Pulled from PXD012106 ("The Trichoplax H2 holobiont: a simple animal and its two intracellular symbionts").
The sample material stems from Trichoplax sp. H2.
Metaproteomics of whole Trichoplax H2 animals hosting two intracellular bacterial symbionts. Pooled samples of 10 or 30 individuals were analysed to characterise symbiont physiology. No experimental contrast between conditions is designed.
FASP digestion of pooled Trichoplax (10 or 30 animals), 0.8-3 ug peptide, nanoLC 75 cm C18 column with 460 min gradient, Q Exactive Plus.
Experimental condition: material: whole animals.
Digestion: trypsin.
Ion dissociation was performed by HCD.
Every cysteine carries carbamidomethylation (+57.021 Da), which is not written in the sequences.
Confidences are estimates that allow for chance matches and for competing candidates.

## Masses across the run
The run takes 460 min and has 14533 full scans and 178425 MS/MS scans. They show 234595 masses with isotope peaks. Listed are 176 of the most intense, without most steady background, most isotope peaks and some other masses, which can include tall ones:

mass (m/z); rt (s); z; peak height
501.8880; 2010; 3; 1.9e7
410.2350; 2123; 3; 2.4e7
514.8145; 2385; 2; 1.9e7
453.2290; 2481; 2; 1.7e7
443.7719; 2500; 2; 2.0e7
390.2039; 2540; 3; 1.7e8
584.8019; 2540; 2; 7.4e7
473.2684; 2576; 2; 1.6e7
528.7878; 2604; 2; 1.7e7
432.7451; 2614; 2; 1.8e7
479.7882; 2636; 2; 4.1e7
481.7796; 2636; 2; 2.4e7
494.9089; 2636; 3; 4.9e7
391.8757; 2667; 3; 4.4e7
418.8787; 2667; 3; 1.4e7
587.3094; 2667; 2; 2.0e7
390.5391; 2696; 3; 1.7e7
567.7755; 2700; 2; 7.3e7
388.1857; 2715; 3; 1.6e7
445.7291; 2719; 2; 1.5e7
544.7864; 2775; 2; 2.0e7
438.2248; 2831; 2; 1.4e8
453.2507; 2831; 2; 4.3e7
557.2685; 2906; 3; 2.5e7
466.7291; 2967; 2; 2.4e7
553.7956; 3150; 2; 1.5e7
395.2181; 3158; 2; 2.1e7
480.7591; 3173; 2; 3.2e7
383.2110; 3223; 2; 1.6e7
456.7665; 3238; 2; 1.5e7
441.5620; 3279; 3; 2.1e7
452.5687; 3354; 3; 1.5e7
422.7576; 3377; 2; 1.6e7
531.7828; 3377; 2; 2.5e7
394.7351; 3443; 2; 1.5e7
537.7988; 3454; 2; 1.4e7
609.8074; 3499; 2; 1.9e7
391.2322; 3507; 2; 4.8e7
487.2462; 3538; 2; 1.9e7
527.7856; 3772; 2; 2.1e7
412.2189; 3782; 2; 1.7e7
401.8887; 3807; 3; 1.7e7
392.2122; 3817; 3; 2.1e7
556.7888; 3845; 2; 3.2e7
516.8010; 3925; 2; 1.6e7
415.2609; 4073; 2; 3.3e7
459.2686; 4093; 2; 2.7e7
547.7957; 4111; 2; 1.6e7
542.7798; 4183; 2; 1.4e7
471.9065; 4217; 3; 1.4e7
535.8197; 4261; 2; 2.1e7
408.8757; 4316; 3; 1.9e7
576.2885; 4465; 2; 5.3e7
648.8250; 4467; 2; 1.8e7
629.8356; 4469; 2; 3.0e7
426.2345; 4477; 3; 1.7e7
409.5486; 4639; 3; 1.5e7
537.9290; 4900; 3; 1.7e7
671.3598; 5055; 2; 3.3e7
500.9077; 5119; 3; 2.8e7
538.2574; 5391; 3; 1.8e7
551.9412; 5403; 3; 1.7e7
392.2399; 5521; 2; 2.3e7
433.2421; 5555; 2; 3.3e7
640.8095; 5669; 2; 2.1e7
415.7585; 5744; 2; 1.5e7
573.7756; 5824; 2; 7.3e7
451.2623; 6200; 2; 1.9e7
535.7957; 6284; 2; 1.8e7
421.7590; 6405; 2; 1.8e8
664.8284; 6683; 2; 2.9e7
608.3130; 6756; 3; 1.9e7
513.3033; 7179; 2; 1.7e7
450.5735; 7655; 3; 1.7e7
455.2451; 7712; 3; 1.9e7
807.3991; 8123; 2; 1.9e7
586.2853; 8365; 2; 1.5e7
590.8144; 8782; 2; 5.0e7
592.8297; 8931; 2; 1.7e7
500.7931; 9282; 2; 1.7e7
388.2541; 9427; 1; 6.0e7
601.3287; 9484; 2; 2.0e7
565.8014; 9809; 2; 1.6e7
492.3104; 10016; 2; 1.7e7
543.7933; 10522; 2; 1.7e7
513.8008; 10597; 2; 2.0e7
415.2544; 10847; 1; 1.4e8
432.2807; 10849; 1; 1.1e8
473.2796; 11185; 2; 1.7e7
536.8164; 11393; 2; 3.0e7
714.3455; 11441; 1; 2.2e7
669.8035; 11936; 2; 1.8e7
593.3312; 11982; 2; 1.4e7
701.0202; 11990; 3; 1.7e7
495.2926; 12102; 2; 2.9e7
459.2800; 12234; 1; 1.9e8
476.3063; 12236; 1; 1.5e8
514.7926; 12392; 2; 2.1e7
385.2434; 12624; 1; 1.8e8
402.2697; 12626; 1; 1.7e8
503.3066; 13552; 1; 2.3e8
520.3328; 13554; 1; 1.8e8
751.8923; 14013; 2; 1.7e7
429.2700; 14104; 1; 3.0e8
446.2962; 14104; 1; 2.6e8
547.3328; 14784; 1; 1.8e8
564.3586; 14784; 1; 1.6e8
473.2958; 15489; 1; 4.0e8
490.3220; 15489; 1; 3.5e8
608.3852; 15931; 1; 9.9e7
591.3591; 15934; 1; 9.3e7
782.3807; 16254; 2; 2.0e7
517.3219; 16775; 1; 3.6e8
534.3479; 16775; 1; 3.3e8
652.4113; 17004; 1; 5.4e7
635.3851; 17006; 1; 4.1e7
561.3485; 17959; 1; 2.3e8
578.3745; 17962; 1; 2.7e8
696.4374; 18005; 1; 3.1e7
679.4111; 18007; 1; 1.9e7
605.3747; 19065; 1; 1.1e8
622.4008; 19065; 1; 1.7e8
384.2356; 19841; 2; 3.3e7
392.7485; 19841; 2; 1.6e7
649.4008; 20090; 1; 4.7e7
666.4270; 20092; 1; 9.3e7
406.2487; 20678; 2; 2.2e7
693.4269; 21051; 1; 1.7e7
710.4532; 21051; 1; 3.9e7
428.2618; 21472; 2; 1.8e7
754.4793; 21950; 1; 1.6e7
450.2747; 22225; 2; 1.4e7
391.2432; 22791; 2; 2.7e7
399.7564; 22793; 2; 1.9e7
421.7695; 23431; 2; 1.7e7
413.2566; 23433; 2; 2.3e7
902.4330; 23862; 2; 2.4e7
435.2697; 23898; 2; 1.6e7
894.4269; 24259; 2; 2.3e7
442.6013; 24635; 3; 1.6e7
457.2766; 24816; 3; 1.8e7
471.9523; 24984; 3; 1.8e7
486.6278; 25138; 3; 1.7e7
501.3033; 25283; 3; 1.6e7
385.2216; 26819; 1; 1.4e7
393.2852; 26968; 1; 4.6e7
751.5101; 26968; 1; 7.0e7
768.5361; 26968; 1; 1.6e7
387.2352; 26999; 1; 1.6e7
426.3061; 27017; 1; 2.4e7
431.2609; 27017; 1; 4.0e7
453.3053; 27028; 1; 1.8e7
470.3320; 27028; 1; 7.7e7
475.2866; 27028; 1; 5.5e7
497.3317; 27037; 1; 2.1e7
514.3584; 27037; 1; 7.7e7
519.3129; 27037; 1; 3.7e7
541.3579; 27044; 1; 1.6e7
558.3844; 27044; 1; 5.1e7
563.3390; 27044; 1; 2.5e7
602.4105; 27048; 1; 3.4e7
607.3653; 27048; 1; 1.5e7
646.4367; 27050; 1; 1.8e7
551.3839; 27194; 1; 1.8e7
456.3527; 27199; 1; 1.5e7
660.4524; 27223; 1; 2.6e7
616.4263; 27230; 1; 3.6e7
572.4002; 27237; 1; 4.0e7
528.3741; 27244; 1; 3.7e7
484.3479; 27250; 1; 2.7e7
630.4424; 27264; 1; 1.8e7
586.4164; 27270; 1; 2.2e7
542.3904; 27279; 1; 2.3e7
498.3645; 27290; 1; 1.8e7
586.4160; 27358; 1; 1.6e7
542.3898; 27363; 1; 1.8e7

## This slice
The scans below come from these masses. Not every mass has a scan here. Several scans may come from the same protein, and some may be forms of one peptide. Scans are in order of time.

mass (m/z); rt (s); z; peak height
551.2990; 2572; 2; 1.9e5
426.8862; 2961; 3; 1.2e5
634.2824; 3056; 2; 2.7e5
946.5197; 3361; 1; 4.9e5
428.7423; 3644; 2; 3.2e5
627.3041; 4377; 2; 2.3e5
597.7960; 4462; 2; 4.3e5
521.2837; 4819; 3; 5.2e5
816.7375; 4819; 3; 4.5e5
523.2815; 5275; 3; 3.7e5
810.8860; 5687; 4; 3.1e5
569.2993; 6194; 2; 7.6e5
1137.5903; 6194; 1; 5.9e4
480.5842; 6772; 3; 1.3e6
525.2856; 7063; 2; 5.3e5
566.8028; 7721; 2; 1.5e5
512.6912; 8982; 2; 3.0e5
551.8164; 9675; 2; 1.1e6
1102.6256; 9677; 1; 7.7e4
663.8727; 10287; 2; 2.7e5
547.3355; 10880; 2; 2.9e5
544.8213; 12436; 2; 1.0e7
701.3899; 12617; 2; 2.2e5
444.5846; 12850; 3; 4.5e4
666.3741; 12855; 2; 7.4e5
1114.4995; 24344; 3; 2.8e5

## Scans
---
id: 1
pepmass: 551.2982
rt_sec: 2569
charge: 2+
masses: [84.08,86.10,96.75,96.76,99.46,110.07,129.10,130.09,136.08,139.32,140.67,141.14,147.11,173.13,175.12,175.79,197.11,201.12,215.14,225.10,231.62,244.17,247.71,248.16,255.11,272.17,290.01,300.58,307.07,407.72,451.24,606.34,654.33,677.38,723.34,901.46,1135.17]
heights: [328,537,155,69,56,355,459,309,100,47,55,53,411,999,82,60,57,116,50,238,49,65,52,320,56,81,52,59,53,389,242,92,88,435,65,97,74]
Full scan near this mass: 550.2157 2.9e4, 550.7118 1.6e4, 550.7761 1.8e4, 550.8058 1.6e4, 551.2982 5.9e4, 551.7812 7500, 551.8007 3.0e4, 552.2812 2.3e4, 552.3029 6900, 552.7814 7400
Top hit: SISHATSGITK
Probability: 99%
Peaks accounted for: {"84.08": "imm K-NH3", "86.10": "imm L/I", "110.07": "imm H", "129.10": "y1-H2O", "130.09": "y1-NH3", "147.11": "y1", "173.13": "a2", "201.12": "b2", "215.14": "internal IT", "225.10": "internal SH", "248.16": "y2", "407.72": "y8(2+)", "451.24": "y9(2+)", "606.34": "y6", "677.38": "y7", "723.34": "b8-H2O", "901.46": "y9"}

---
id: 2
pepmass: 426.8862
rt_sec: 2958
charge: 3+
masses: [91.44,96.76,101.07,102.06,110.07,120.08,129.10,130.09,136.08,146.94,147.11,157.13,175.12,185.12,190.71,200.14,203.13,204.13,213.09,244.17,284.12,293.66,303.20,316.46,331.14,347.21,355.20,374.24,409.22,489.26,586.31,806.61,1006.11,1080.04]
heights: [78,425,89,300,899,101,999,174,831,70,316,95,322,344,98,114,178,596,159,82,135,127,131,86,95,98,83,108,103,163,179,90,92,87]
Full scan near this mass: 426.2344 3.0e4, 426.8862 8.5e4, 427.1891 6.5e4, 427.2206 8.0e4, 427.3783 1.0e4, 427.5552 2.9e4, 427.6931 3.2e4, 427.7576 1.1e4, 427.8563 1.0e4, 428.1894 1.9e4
Top hit: NIHAQEPDAVGK
Probability: 99%
Peaks accounted for: {"101.07": "imm Q", "102.06": "imm E", "110.07": "imm H", "129.10": "y1-H2O", "130.09": "y1-NH3", "147.11": "y1", "200.14": "a2", "204.13": "y2", "284.12": "internal PDA", "293.66": "y6(2+)", "303.20": "y3", "374.24": "y4", "489.26": "y5", "586.31": "y6"}

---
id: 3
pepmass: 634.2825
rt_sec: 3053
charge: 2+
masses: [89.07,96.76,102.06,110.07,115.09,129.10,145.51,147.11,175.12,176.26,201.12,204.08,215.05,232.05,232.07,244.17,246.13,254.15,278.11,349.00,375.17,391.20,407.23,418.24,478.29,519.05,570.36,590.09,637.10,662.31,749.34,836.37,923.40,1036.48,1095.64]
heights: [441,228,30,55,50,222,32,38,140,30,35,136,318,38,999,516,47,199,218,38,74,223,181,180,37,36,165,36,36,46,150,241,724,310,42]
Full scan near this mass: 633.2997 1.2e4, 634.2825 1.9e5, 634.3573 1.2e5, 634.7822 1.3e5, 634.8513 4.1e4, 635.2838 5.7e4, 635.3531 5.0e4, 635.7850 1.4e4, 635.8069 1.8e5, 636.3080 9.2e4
Top hit: ACISSSEDGSVR
Probability: 99%
Peaks accounted for: {"102.06": "imm E", "175.12": "y1", "201.12": "internal IS", "204.08": "a2", "232.07": "b2", "375.17": "y7(2+)", "418.24": "y4", "662.31": "y6", "749.34": "y7", "836.37": "y8", "923.40": "y9", "1036.48": "y10"}

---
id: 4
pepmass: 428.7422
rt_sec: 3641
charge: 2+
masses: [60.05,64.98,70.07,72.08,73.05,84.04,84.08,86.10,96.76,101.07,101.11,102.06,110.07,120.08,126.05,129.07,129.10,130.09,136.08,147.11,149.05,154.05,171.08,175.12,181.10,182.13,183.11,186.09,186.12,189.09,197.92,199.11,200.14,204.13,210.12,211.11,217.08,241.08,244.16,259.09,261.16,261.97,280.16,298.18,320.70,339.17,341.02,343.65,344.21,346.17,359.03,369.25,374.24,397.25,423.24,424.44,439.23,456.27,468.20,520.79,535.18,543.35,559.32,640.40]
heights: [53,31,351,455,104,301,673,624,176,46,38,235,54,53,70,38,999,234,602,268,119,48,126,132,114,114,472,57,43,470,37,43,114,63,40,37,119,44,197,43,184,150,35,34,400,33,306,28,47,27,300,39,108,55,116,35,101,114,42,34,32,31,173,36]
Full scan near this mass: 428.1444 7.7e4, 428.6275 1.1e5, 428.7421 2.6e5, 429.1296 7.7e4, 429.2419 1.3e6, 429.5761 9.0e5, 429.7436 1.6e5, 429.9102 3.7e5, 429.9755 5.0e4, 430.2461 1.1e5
Top hit: SEPTVVPK
Probability: 90%
Peaks accounted for: {"60.05": "a1", "70.07": "imm P", "72.08": "imm V", "84.04": "imm E-H2O", "84.08": "imm K-NH3", "101.11": "imm K", "102.06": "imm E", "129.10": "y1-H2O", "130.09": "y1-NH3", "147.11": "y1", "189.09": "a2", "217.08": "b2", "244.16": "y2", "280.16": "internal PTV-H2O", "298.18": "internal PTV", "320.70": "y6(2+)", "397.25": "internal PTVV", "543.35": "y5", "640.40": "y6"}

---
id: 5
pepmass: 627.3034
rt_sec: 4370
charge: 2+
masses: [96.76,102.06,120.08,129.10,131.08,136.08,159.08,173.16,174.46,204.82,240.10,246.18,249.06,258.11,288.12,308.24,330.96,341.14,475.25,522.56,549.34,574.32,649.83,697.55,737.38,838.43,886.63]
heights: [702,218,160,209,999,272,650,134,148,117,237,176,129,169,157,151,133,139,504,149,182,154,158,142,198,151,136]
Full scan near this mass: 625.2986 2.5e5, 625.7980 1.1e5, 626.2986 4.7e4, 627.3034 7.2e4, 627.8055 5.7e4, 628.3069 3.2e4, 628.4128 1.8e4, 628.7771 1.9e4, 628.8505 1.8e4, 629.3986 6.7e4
Top hit: SAEQTYVDNVK
Probability: 99%
Peaks accounted for: {"102.06": "imm E", "129.10": "y1-H2O", "131.08": "a2", "136.08": "imm Y", "159.08": "b2", "240.10": "internal EQ-H2O", "246.18": "y2", "258.11": "internal EQ", "288.12": "b3", "475.25": "y4", "574.32": "y5", "737.38": "y6", "838.43": "y7"}

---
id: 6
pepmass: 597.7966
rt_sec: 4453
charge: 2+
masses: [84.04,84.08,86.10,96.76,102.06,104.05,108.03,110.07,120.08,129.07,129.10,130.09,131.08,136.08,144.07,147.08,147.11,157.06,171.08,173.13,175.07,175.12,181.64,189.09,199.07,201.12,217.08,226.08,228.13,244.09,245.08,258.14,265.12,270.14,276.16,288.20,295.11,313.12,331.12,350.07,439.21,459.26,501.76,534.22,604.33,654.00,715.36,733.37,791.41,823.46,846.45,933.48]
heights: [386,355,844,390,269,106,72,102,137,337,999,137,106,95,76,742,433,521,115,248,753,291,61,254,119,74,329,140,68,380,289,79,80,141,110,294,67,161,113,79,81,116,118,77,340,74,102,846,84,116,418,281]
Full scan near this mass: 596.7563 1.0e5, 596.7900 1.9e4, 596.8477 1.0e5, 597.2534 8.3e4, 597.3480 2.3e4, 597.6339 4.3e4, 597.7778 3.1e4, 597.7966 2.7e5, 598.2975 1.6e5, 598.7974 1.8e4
Top hit: SSSSLETNLEK
Probability: 99%
Peaks accounted for: {"84.04": "imm E-H2O", "84.08": "imm K-NH3", "86.10": "imm L/I", "102.06": "imm E", "129.10": "y1-H2O", "130.09": "y1-NH3", "147.08": "a2", "147.11": "y1", "157.06": "b2-H2O", "173.13": "internal SL-CO", "175.07": "b2", "201.12": "internal SL", "228.13": "internal NL", "244.09": "b3-H2O", "258.14": "y2-H2O", "276.16": "y2", "331.12": "b4-H2O", "501.76": "y9-H2O(2+)", "604.33": "y5", "715.36": "y6-H2O", "733.37": "y6", "846.45": "y7"}

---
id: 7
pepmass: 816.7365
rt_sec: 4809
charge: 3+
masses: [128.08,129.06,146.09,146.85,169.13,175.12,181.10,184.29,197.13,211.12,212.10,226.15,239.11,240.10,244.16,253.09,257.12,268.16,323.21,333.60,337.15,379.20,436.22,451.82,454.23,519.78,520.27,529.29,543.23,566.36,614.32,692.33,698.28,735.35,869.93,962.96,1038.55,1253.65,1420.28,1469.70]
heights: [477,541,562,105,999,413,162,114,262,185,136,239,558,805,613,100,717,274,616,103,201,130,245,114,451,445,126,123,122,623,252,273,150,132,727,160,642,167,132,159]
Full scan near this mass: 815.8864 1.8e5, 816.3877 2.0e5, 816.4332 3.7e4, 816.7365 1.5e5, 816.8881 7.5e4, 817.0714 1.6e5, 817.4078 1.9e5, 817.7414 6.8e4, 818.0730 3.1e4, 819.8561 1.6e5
Top hit: QQPVAGEPTASETNPSSNSPPKPK
Probability: 90%
Peaks accounted for: {"129.06": "internal AG", "169.13": "internal PV-CO", "197.13": "internal PV", "212.10": "internal NP", "226.15": "y2-H2O", "239.11": "b2-H2O", "240.10": "b2-NH3", "244.16": "y2", "257.12": "b2", "268.16": "internal PVA", "323.21": "internal PPK", "337.15": "b3-NH3", "436.22": "b4-NH3", "454.23": "internal PVAGE", "519.78": "y10(2+)", "566.36": "y5", "692.33": "b7-H2O", "735.35": "y14(2+)", "869.93": "y17(2+)", "962.96": "y19(2+)", "1038.55": "y10", "1253.65": "y12", "1469.70": "y14"}

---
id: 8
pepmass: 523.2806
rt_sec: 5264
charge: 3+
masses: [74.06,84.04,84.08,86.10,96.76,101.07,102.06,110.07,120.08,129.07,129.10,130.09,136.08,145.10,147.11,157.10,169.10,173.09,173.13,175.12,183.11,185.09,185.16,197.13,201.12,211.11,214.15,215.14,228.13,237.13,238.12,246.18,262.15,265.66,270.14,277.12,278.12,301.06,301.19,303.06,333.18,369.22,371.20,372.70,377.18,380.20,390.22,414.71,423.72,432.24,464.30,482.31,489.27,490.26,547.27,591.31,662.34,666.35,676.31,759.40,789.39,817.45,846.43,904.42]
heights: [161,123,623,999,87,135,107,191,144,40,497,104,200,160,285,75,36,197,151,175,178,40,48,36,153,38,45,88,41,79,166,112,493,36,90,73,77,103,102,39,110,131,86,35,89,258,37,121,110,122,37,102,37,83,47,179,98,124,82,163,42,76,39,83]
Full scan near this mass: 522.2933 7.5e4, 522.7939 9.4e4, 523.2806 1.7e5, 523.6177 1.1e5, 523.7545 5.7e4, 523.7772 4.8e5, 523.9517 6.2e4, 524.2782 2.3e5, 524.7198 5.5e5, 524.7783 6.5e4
Top hit: KVVHTVDIEDVGEK
Probability: 99%
Peaks accounted for: {"74.06": "y1(2+)", "84.04": "imm E-H2O", "84.08": "imm K-NH3", "86.10": "imm L/I", "102.06": "imm E", "110.07": "imm H", "129.10": "y1-H2O", "130.09": "y1-NH3", "147.11": "y1", "333.18": "y3", "390.22": "b7(2+)", "432.24": "y4", "464.30": "b4", "547.27": "y5", "676.31": "y6", "789.39": "y7", "904.42": "y8"}

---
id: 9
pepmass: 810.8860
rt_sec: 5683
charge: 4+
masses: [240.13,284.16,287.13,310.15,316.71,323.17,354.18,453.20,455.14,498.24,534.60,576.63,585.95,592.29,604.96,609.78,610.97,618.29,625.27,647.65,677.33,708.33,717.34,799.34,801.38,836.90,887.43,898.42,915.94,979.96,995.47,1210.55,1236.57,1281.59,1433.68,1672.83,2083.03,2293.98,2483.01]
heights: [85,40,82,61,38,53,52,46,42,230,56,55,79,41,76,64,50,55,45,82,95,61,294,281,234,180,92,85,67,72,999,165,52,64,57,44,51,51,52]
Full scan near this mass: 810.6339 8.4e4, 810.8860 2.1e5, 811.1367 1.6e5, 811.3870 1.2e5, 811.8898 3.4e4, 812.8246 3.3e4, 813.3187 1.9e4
Top hit: ATHNNESKPAANPTPAATGQASQPVSSSEFDK at M+1
Probability: 90%
Peaks accounted for: {"240.13": "internal PAA", "284.16": "internal PVS", "287.13": "internal TGQ", "310.15": "b3", "354.18": "internal PAAN", "498.24": "y9(2+)", "534.60": "b16(3+)", "609.78": "b12-NH3(2+)", "610.97": "b19(3+)", "618.29": "b12(2+)", "625.27": "y5", "677.33": "b21(3+)", "708.33": "b14-H2O(2+)", "717.34": "b14(2+)", "799.34": "y7", "801.38": "b16(2+)", "836.90": "b17(2+)", "887.43": "b18(2+)", "898.42": "y8", "915.94": "b19(2+)", "979.96": "b20(2+)", "995.47": "y9", "1210.55": "y11", "1281.59": "y12", "1433.68": "b14", "1672.83": "b17"}

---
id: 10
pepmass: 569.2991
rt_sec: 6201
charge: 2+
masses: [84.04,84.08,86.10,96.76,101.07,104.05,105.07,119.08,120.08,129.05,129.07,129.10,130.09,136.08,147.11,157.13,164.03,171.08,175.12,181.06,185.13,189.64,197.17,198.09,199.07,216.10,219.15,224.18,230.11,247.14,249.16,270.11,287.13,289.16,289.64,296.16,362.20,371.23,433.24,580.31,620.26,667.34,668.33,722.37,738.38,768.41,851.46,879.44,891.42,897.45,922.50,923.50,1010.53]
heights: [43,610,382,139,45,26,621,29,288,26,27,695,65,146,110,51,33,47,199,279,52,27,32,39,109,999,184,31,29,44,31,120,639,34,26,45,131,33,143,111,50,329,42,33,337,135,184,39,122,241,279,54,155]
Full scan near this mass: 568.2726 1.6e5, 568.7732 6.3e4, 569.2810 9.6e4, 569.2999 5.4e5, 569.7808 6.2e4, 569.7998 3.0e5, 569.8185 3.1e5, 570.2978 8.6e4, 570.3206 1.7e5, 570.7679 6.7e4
Top hit: SQALASFANTK
Probability: 99%
Peaks accounted for: {"84.04": "imm Q-NH3", "84.08": "imm K-NH3", "86.10": "imm L/I", "101.07": "imm Q", "120.08": "imm F", "129.10": "y1-H2O", "130.09": "y1-NH3", "147.11": "y1", "157.13": "internal AL-CO", "185.13": "internal AL", "198.09": "b2-H2O", "199.07": "b2-NH3", "216.10": "b2", "270.11": "b3-NH3", "287.13": "b3", "362.20": "y3", "433.24": "y4", "580.31": "y5", "667.34": "y6", "738.38": "y7", "851.46": "y8", "922.50": "y9"}
Another precursor seems to contribute: KLETMYVVR (2+), giving y1 175.12, b3 371.23, y6 768.41, y7 897.45, y8 1010.53

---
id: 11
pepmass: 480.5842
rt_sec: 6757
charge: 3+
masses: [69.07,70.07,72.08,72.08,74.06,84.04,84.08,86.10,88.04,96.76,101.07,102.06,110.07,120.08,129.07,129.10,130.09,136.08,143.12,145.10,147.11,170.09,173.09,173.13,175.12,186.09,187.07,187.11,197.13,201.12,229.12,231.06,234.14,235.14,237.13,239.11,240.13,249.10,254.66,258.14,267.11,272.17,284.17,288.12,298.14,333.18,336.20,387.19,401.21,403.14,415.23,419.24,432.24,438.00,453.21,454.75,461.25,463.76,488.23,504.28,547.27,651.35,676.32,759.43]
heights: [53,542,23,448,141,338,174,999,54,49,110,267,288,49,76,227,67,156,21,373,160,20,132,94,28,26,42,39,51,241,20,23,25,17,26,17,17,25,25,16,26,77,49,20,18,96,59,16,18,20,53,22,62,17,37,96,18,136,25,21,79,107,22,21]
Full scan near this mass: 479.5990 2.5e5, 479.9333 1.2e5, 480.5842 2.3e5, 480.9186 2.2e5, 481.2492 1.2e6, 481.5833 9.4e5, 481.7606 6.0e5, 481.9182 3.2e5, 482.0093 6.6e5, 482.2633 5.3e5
Compared with scan 8, the neutral mass is about 128.09 Da lighter. Shared peaks include scan 8's y1, y1(2+), y3, y4, y5 and y6. Moved by the same mass: scan 8's b4 to 336.20 (b3 here).
Top hit: VVHTVDIEDVGEK
Probability: 99%
Peaks accounted for: {"72.08": "imm V", "74.06": "y1(2+)", "84.04": "imm E-H2O", "84.08": "imm K-NH3", "86.10": "imm L/I", "88.04": "imm D", "102.06": "imm E", "110.07": "imm H", "129.10": "y1-H2O", "130.09": "y1-NH3", "147.11": "y1", "258.14": "y2-H2O", "333.18": "y3", "336.20": "b3", "419.24": "b4-H2O", "432.24": "y4", "453.21": "internal HTVD", "547.27": "y5", "651.35": "b6", "676.32": "y6"}

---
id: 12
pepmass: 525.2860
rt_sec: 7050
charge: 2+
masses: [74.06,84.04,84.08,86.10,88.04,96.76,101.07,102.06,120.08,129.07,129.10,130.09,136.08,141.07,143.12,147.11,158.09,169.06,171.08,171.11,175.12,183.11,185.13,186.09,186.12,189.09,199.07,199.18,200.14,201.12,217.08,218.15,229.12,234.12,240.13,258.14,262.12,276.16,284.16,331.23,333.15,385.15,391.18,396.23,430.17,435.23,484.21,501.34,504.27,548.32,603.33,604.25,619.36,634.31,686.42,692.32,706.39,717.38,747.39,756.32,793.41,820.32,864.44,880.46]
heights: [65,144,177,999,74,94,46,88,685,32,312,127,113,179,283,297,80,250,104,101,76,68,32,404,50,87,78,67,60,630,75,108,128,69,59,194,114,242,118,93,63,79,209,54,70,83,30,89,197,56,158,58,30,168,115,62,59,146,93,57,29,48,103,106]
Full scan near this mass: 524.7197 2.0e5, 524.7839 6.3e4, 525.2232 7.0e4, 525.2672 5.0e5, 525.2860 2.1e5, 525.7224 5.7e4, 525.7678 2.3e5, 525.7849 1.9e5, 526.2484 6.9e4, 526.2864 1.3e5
Top hit: ESFGQAVIAK
Probability: 99%
Peaks accounted for: {"84.04": "imm E-H2O", "84.08": "imm K-NH3", "86.10": "imm L/I", "101.07": "imm Q", "102.06": "a1", "120.08": "imm F", "129.10": "y1-H2O", "130.09": "y1-NH3", "147.11": "y1", "189.09": "a2", "199.07": "b2-H2O", "200.14": "y2-H2O", "201.12": "y2-NH3", "217.08": "b2", "218.15": "y2", "331.23": "y3", "501.34": "y5", "686.42": "y7"}
Another precursor seems to contribute: ANFNVIDEK (2+), giving b2 186.09, y2 276.16, b3 333.15, y3 391.18, y4 504.27, y5 603.33, y6 717.38

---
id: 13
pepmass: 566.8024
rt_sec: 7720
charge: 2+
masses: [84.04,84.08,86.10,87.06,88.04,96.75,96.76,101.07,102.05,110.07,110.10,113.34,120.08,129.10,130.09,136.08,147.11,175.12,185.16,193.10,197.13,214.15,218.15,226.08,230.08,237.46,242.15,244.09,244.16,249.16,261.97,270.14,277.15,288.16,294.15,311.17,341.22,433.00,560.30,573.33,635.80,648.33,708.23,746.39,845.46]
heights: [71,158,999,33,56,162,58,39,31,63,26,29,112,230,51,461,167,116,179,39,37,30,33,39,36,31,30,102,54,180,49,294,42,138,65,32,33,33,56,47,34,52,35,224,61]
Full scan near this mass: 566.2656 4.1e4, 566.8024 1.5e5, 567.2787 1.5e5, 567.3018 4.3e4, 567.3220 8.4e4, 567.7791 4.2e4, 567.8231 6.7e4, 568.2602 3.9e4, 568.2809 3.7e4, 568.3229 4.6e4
Top hit: SSLVWTTNPK
Probability: 99%
Peaks accounted for: {"84.08": "imm K-NH3", "86.10": "imm L/I", "87.06": "imm N", "129.10": "y1-H2O", "130.09": "y1-NH3", "147.11": "y1", "244.16": "y2", "270.14": "b3-H2O", "288.16": "b3", "560.30": "y5", "746.39": "y6", "845.46": "y7"}

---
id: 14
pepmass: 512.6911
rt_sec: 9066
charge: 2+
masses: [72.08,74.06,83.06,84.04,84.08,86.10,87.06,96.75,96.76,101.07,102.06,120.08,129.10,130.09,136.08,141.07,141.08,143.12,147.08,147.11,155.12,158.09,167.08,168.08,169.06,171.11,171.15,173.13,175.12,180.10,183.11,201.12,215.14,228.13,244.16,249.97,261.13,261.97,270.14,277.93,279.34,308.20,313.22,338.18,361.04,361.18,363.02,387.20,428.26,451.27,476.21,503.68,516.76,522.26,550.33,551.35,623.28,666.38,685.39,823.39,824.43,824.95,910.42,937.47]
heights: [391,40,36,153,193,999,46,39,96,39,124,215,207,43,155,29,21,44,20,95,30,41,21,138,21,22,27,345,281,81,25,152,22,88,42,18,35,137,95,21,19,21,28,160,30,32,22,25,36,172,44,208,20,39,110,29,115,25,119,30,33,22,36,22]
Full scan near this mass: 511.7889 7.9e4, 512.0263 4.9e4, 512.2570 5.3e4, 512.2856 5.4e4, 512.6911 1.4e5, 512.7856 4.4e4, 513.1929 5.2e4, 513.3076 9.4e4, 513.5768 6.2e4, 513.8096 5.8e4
Top hit: unidentified
Part of the spectrum fits: LSSLFDADR (2+), giving y1 175.12, b2 201.12, y3 361.18, y4 476.21, y5 623.28, y7 823.39, y8 910.42

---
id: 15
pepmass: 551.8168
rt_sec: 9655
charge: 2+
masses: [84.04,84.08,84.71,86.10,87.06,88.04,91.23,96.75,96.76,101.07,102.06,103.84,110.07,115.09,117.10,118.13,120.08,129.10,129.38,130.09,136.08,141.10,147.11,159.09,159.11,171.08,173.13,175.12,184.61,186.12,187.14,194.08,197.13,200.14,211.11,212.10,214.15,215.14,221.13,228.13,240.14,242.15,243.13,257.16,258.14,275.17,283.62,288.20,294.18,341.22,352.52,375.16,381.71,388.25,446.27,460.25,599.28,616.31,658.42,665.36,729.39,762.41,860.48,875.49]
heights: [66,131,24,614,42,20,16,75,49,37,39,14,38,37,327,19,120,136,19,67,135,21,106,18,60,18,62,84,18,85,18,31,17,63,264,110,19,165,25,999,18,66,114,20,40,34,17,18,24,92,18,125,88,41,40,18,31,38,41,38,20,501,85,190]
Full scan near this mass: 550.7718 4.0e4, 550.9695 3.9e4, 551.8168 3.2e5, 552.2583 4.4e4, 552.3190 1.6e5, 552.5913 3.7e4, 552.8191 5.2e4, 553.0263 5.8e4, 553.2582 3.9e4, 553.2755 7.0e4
Top hit: VQLPNYLQK
Probability: 99%
Peaks accounted for: {"84.04": "imm Q-NH3", "84.08": "imm K-NH3", "86.10": "imm L/I", "87.06": "imm N", "101.07": "imm Q", "129.10": "y1-H2O", "130.09": "y1-NH3", "136.08": "imm Y", "147.11": "y1", "200.14": "a2", "211.11": "b2-NH3", "212.10": "internal PN", "214.15": "internal QL-CO", "228.13": "b2", "242.15": "internal QL", "257.16": "y2-H2O", "258.14": "y2-NH3", "275.17": "y2", "341.22": "b3", "375.16": "internal PNY", "381.71": "y6(2+)", "388.25": "y3", "616.31": "internal PNYLQ", "665.36": "y5", "762.41": "y6", "875.49": "y7"}

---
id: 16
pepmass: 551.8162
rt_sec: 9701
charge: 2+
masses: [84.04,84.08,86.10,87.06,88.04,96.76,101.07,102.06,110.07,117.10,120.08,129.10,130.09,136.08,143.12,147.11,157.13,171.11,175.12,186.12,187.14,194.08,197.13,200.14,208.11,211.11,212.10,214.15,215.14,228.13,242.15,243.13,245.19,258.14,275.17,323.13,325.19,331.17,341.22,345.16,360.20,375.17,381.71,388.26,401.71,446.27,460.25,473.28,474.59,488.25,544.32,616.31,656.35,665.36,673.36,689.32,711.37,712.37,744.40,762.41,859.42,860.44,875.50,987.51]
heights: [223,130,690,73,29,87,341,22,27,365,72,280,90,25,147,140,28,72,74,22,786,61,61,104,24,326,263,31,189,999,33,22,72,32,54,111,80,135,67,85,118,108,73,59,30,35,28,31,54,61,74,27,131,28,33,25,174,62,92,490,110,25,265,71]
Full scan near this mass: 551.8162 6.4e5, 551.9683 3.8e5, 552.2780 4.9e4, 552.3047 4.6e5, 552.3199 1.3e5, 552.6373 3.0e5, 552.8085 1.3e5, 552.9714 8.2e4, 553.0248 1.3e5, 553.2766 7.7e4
Same precursor as scan 15. Recurring here: that scan's b3, y1, y2, y3, y5, y6, y6(2+) and y7.
Top hit: VQLPNYLQK
Probability: 99%
Peaks accounted for: {"84.04": "imm Q-NH3", "84.08": "imm K-NH3", "86.10": "imm L/I", "87.06": "imm N", "101.07": "imm Q", "129.10": "y1-H2O", "130.09": "y1-NH3", "136.08": "imm Y", "147.11": "y1", "200.14": "a2", "211.11": "b2-NH3", "228.13": "b2", "258.14": "y2-NH3", "275.17": "y2", "325.19": "internal LPN", "341.22": "b3", "375.17": "internal PNY", "381.71": "y6(2+)", "388.26": "y3", "488.25": "internal LPNY", "616.31": "internal PNYLQ", "665.36": "y5", "762.41": "y6", "875.50": "y7"}
Another precursor seems to contribute: TIQPNLKDAEALANR (3+), giving y1 175.12, b2 215.14, y3 360.20, y4 473.28, y5 544.32, y6 673.36, y7 744.40, y8 859.42

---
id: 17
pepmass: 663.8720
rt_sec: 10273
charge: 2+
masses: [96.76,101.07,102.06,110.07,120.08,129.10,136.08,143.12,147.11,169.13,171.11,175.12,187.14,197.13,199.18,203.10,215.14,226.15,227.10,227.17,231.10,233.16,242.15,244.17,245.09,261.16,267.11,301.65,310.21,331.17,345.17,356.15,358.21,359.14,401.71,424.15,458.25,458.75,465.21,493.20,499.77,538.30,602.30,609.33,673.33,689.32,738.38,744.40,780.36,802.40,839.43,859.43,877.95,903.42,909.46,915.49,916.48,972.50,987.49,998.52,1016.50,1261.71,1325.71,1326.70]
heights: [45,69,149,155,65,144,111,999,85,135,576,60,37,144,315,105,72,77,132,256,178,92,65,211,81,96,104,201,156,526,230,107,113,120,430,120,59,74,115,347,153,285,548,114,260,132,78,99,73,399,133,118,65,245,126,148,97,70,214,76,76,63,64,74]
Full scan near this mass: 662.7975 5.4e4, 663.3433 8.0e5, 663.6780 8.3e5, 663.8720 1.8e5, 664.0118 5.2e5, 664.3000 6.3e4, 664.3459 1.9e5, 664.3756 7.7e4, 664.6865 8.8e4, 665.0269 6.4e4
Top hit: LLIGADGPQSSIR
Probability: 90%
Peaks accounted for: {"101.07": "imm Q", "175.12": "y1", "199.18": "a2", "227.17": "b2", "358.21": "y3-NH3", "744.40": "y7", "859.43": "y8", "987.49": "y10"}

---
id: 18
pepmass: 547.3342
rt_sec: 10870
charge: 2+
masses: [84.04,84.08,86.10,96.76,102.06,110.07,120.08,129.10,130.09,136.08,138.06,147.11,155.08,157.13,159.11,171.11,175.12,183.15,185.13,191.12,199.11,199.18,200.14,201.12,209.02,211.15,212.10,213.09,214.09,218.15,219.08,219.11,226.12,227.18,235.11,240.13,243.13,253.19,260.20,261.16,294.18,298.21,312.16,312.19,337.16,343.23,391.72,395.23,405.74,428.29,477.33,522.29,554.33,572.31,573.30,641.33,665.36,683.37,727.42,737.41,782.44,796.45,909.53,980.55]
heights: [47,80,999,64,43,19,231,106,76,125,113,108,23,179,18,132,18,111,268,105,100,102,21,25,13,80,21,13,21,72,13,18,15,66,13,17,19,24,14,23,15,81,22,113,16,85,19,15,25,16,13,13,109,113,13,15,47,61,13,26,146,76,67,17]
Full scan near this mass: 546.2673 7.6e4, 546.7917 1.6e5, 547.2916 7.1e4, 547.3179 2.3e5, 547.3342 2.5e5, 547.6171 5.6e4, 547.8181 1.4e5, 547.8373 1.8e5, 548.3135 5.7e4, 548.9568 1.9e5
Top hit: IALLEPNPVK
Probability: 99%
Peaks accounted for: {"84.04": "imm E-H2O", "84.08": "imm K-NH3", "86.10": "imm L/I", "102.06": "imm E", "129.10": "y1-H2O", "130.09": "y1-NH3", "147.11": "y1", "157.13": "a2", "185.13": "b2", "199.18": "internal LL-CO", "212.10": "internal PN", "227.18": "internal LL", "243.13": "internal LE", "298.21": "b3", "343.23": "y3", "554.33": "y5", "665.36": "y6-H2O", "683.37": "y6", "796.45": "y7", "909.53": "y8"}

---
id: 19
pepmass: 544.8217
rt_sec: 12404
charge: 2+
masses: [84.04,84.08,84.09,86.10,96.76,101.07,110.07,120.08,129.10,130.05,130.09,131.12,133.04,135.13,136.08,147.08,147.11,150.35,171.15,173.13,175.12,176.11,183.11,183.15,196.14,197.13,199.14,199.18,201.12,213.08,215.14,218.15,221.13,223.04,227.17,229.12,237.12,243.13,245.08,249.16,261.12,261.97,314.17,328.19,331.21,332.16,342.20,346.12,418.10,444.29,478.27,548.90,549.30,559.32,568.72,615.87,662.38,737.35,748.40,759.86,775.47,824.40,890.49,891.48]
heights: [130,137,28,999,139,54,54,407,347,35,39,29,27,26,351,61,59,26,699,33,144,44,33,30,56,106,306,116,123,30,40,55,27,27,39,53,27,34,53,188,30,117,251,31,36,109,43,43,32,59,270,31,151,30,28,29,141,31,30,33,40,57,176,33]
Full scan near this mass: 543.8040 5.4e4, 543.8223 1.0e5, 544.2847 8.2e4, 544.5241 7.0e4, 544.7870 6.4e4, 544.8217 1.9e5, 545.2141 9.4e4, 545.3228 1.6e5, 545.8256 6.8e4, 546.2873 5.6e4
Top hit: none found

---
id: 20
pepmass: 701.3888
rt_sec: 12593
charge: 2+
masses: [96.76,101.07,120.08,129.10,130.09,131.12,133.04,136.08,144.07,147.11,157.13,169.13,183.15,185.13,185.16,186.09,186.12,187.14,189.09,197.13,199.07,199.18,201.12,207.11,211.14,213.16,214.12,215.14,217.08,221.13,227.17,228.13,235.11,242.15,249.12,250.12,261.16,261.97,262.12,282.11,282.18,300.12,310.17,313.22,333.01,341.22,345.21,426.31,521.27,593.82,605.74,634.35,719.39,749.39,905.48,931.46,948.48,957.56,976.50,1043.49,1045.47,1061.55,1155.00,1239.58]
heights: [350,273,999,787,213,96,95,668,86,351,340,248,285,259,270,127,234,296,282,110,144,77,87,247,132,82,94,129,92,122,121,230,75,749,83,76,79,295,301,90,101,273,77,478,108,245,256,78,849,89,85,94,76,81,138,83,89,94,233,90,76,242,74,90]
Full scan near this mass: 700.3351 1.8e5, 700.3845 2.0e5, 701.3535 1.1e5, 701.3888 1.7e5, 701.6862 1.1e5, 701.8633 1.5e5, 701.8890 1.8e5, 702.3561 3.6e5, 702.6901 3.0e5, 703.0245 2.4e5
Top hit: LAGVLQADIPNYK
Probability: 99%
Peaks accounted for: {"101.07": "imm Q", "129.10": "y1-H2O", "130.09": "y1-NH3", "136.08": "imm Y", "147.11": "y1", "157.13": "a2", "185.13": "b2", "228.13": "internal AGV", "242.15": "b3", "310.17": "y2", "313.22": "a4", "341.22": "b4", "521.27": "y4", "634.35": "y5", "749.39": "y6", "931.46": "y8-NH3", "948.48": "y8", "1061.55": "y9"}

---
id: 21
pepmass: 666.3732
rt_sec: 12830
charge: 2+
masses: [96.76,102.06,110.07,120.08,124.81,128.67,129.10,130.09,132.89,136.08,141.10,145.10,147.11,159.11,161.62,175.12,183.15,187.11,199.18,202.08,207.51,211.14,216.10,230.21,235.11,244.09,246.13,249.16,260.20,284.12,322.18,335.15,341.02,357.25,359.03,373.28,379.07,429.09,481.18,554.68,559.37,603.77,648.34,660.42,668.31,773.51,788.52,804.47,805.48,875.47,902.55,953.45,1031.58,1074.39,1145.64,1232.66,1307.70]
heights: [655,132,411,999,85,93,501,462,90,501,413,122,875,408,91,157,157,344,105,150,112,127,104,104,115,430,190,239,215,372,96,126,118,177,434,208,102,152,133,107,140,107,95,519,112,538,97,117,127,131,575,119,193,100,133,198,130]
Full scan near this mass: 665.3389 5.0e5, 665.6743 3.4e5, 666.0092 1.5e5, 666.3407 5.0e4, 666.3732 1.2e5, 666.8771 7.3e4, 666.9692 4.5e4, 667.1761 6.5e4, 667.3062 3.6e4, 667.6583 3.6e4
Top hit: VSNEELTSVLLK
Probability: 99%
Peaks accounted for: {"102.06": "imm E", "129.10": "y1-H2O", "130.09": "y1-NH3", "147.11": "y1", "159.11": "a2", "187.11": "b2", "260.20": "y2", "284.12": "b3-NH3", "373.28": "y3", "559.37": "y5", "660.42": "y6", "773.51": "y7", "902.55": "y8", "1031.58": "y9", "1145.64": "y10", "1232.66": "y11"}

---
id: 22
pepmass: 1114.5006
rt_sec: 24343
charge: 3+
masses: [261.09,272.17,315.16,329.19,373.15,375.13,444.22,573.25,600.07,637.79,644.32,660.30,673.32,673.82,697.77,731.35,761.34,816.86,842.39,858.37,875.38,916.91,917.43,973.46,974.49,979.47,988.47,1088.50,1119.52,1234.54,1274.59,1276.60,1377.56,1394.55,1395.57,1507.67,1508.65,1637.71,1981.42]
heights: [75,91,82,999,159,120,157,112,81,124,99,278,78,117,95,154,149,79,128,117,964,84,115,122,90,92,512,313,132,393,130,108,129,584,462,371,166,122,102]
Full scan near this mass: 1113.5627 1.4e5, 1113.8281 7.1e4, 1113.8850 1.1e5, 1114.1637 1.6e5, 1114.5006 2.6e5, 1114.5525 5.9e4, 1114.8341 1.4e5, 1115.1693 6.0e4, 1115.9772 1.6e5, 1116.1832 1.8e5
Top hit: ATDDKLSEIDWALNMEICDMINTSEDGPR at M+2
Probability: 99%
Peaks accounted for: {"261.09": "internal ME", "272.17": "y2", "329.19": "y3", "373.15": "internal DWA", "375.13": "internal NME", "444.22": "y4", "573.25": "y5", "637.79": "b11(2+)", "644.32": "b6", "660.30": "y6", "673.32": "b12(2+)", "673.82": "b12(2+) iso1", "697.77": "y12(2+)", "731.35": "b7", "761.34": "y7", "842.39": "b8-H2O", "858.37": "y8-NH3", "875.38": "y8", "916.91": "b16(2+)", "973.46": "b17(2+)", "988.47": "y9", "1088.50": "b10", "1119.52": "y10", "1234.54": "y11", "1274.59": "b11", "1377.56": "y12-NH3", "1394.55": "y12", "1507.67": "y13"}

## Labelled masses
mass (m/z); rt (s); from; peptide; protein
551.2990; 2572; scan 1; SISHATSGITK; Nuclear cap-binding protein subunit 1 (B3RS52)
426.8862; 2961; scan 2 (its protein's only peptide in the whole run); NIHAQEPDAVGK; Calcyphosin-2 PH domain-containing protein (B3RT06) (rests on one peptide)
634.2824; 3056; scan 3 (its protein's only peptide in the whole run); ACISSSEDGSVR; Uncharacterized protein (B3S4N0) (rests on one peptide)
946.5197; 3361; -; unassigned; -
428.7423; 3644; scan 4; SEPTVVPK; Nuclear cap-binding protein subunit 1 (B3RS52)
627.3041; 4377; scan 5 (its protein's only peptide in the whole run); SAEQTYVDNVK; Expressed protein (B3RYB6) (rests on one peptide)
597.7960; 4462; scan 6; SSSSLETNLEK; Nuclear cap-binding protein subunit 1 (B3RS52)
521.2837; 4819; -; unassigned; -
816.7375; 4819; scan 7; QQPVAGEPTASETNPSSNSPPKPK; VHS domain-containing protein (B3RMS9)
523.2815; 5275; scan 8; KVVHTVDIEDVGEK; TRIADDRAFT_21706
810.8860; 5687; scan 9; ATHNNESKPAANPTPAATGQASQPVSSSEFDK at M+1; VHS domain-containing protein (B3RMS9)
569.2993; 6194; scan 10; SQALASFANTK; VHS domain-containing protein (B3RMS9)
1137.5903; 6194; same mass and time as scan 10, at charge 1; SQALASFANTK; VHS domain-containing protein (B3RMS9)
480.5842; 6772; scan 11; VVHTVDIEDVGEK; TRIADDRAFT_21706
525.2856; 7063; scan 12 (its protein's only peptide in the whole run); ESFGQAVIAK; GSKIP domain-containing protein (B3RSY6) (rests on one peptide)
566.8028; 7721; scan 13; SSLVWTTNPK; Ubiquinone biosynthesis monooxygenase COQ6, mitochondrial (B3SDE9)
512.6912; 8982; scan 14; unassigned; -
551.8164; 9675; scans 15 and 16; VQLPNYLQK; TRIADDRAFT_21706
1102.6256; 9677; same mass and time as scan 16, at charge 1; VQLPNYLQK; TRIADDRAFT_21706
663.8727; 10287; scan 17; LLIGADGPQSSIR; Ubiquinone biosynthesis monooxygenase COQ6, mitochondrial (B3SDE9)
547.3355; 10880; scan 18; IALLEPNPVK; Ubiquinone biosynthesis monooxygenase COQ6, mitochondrial (B3SDE9)
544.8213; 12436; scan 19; unassigned; -
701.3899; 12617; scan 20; LAGVLQADIPNYK; Nuclear cap-binding protein subunit 1 (B3RS52)
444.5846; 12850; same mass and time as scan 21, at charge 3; VSNEELTSVLLK; VHS domain-containing protein (B3RMS9)
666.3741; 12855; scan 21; VSNEELTSVLLK; VHS domain-containing protein (B3RMS9)
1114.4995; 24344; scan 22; ATDDKLSEIDWALNMEICDMINTSEDGPR at M+2; VHS domain-containing protein (B3RMS9)

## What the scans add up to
- Scans 1, 4, 6 and 20: 4 peptides of Nuclear cap-binding protein subunit 1 (TRIADDRAFT_54475, B3RS52, Trichoplax adhaerens). These scans cover residues 46-69, 381-388 and 554-564 of its 778 residues.
- Scans 7, 9, 10, 21 and 22: 5 peptides of VHS domain-containing protein (TRIADDRAFT_63602, B3RMS9, Trichoplax adhaerens). These scans cover residues 22-50, 287-298, 453-463, 525-556 and 567-590 of its 605 residues.
- Scans 8, 11, 15 and 16: 3 peptides of CDGSH iron-sulfur domain-containing protein 2 homolog (TRIADDRAFT_21706, B3RML8, Trichoplax adhaerens). These scans cover residues 10-18 and 87-100 of its 140 residues.
- Scans 13, 17 and 18: 3 peptides of Ubiquinone biosynthesis monooxygenase COQ6, mitochondrial (TRIADDRAFT_33826, B3SDE9, Trichoplax adhaerens). These scans cover residues 64-73, 199-211 and 263-272 of its 465 residues.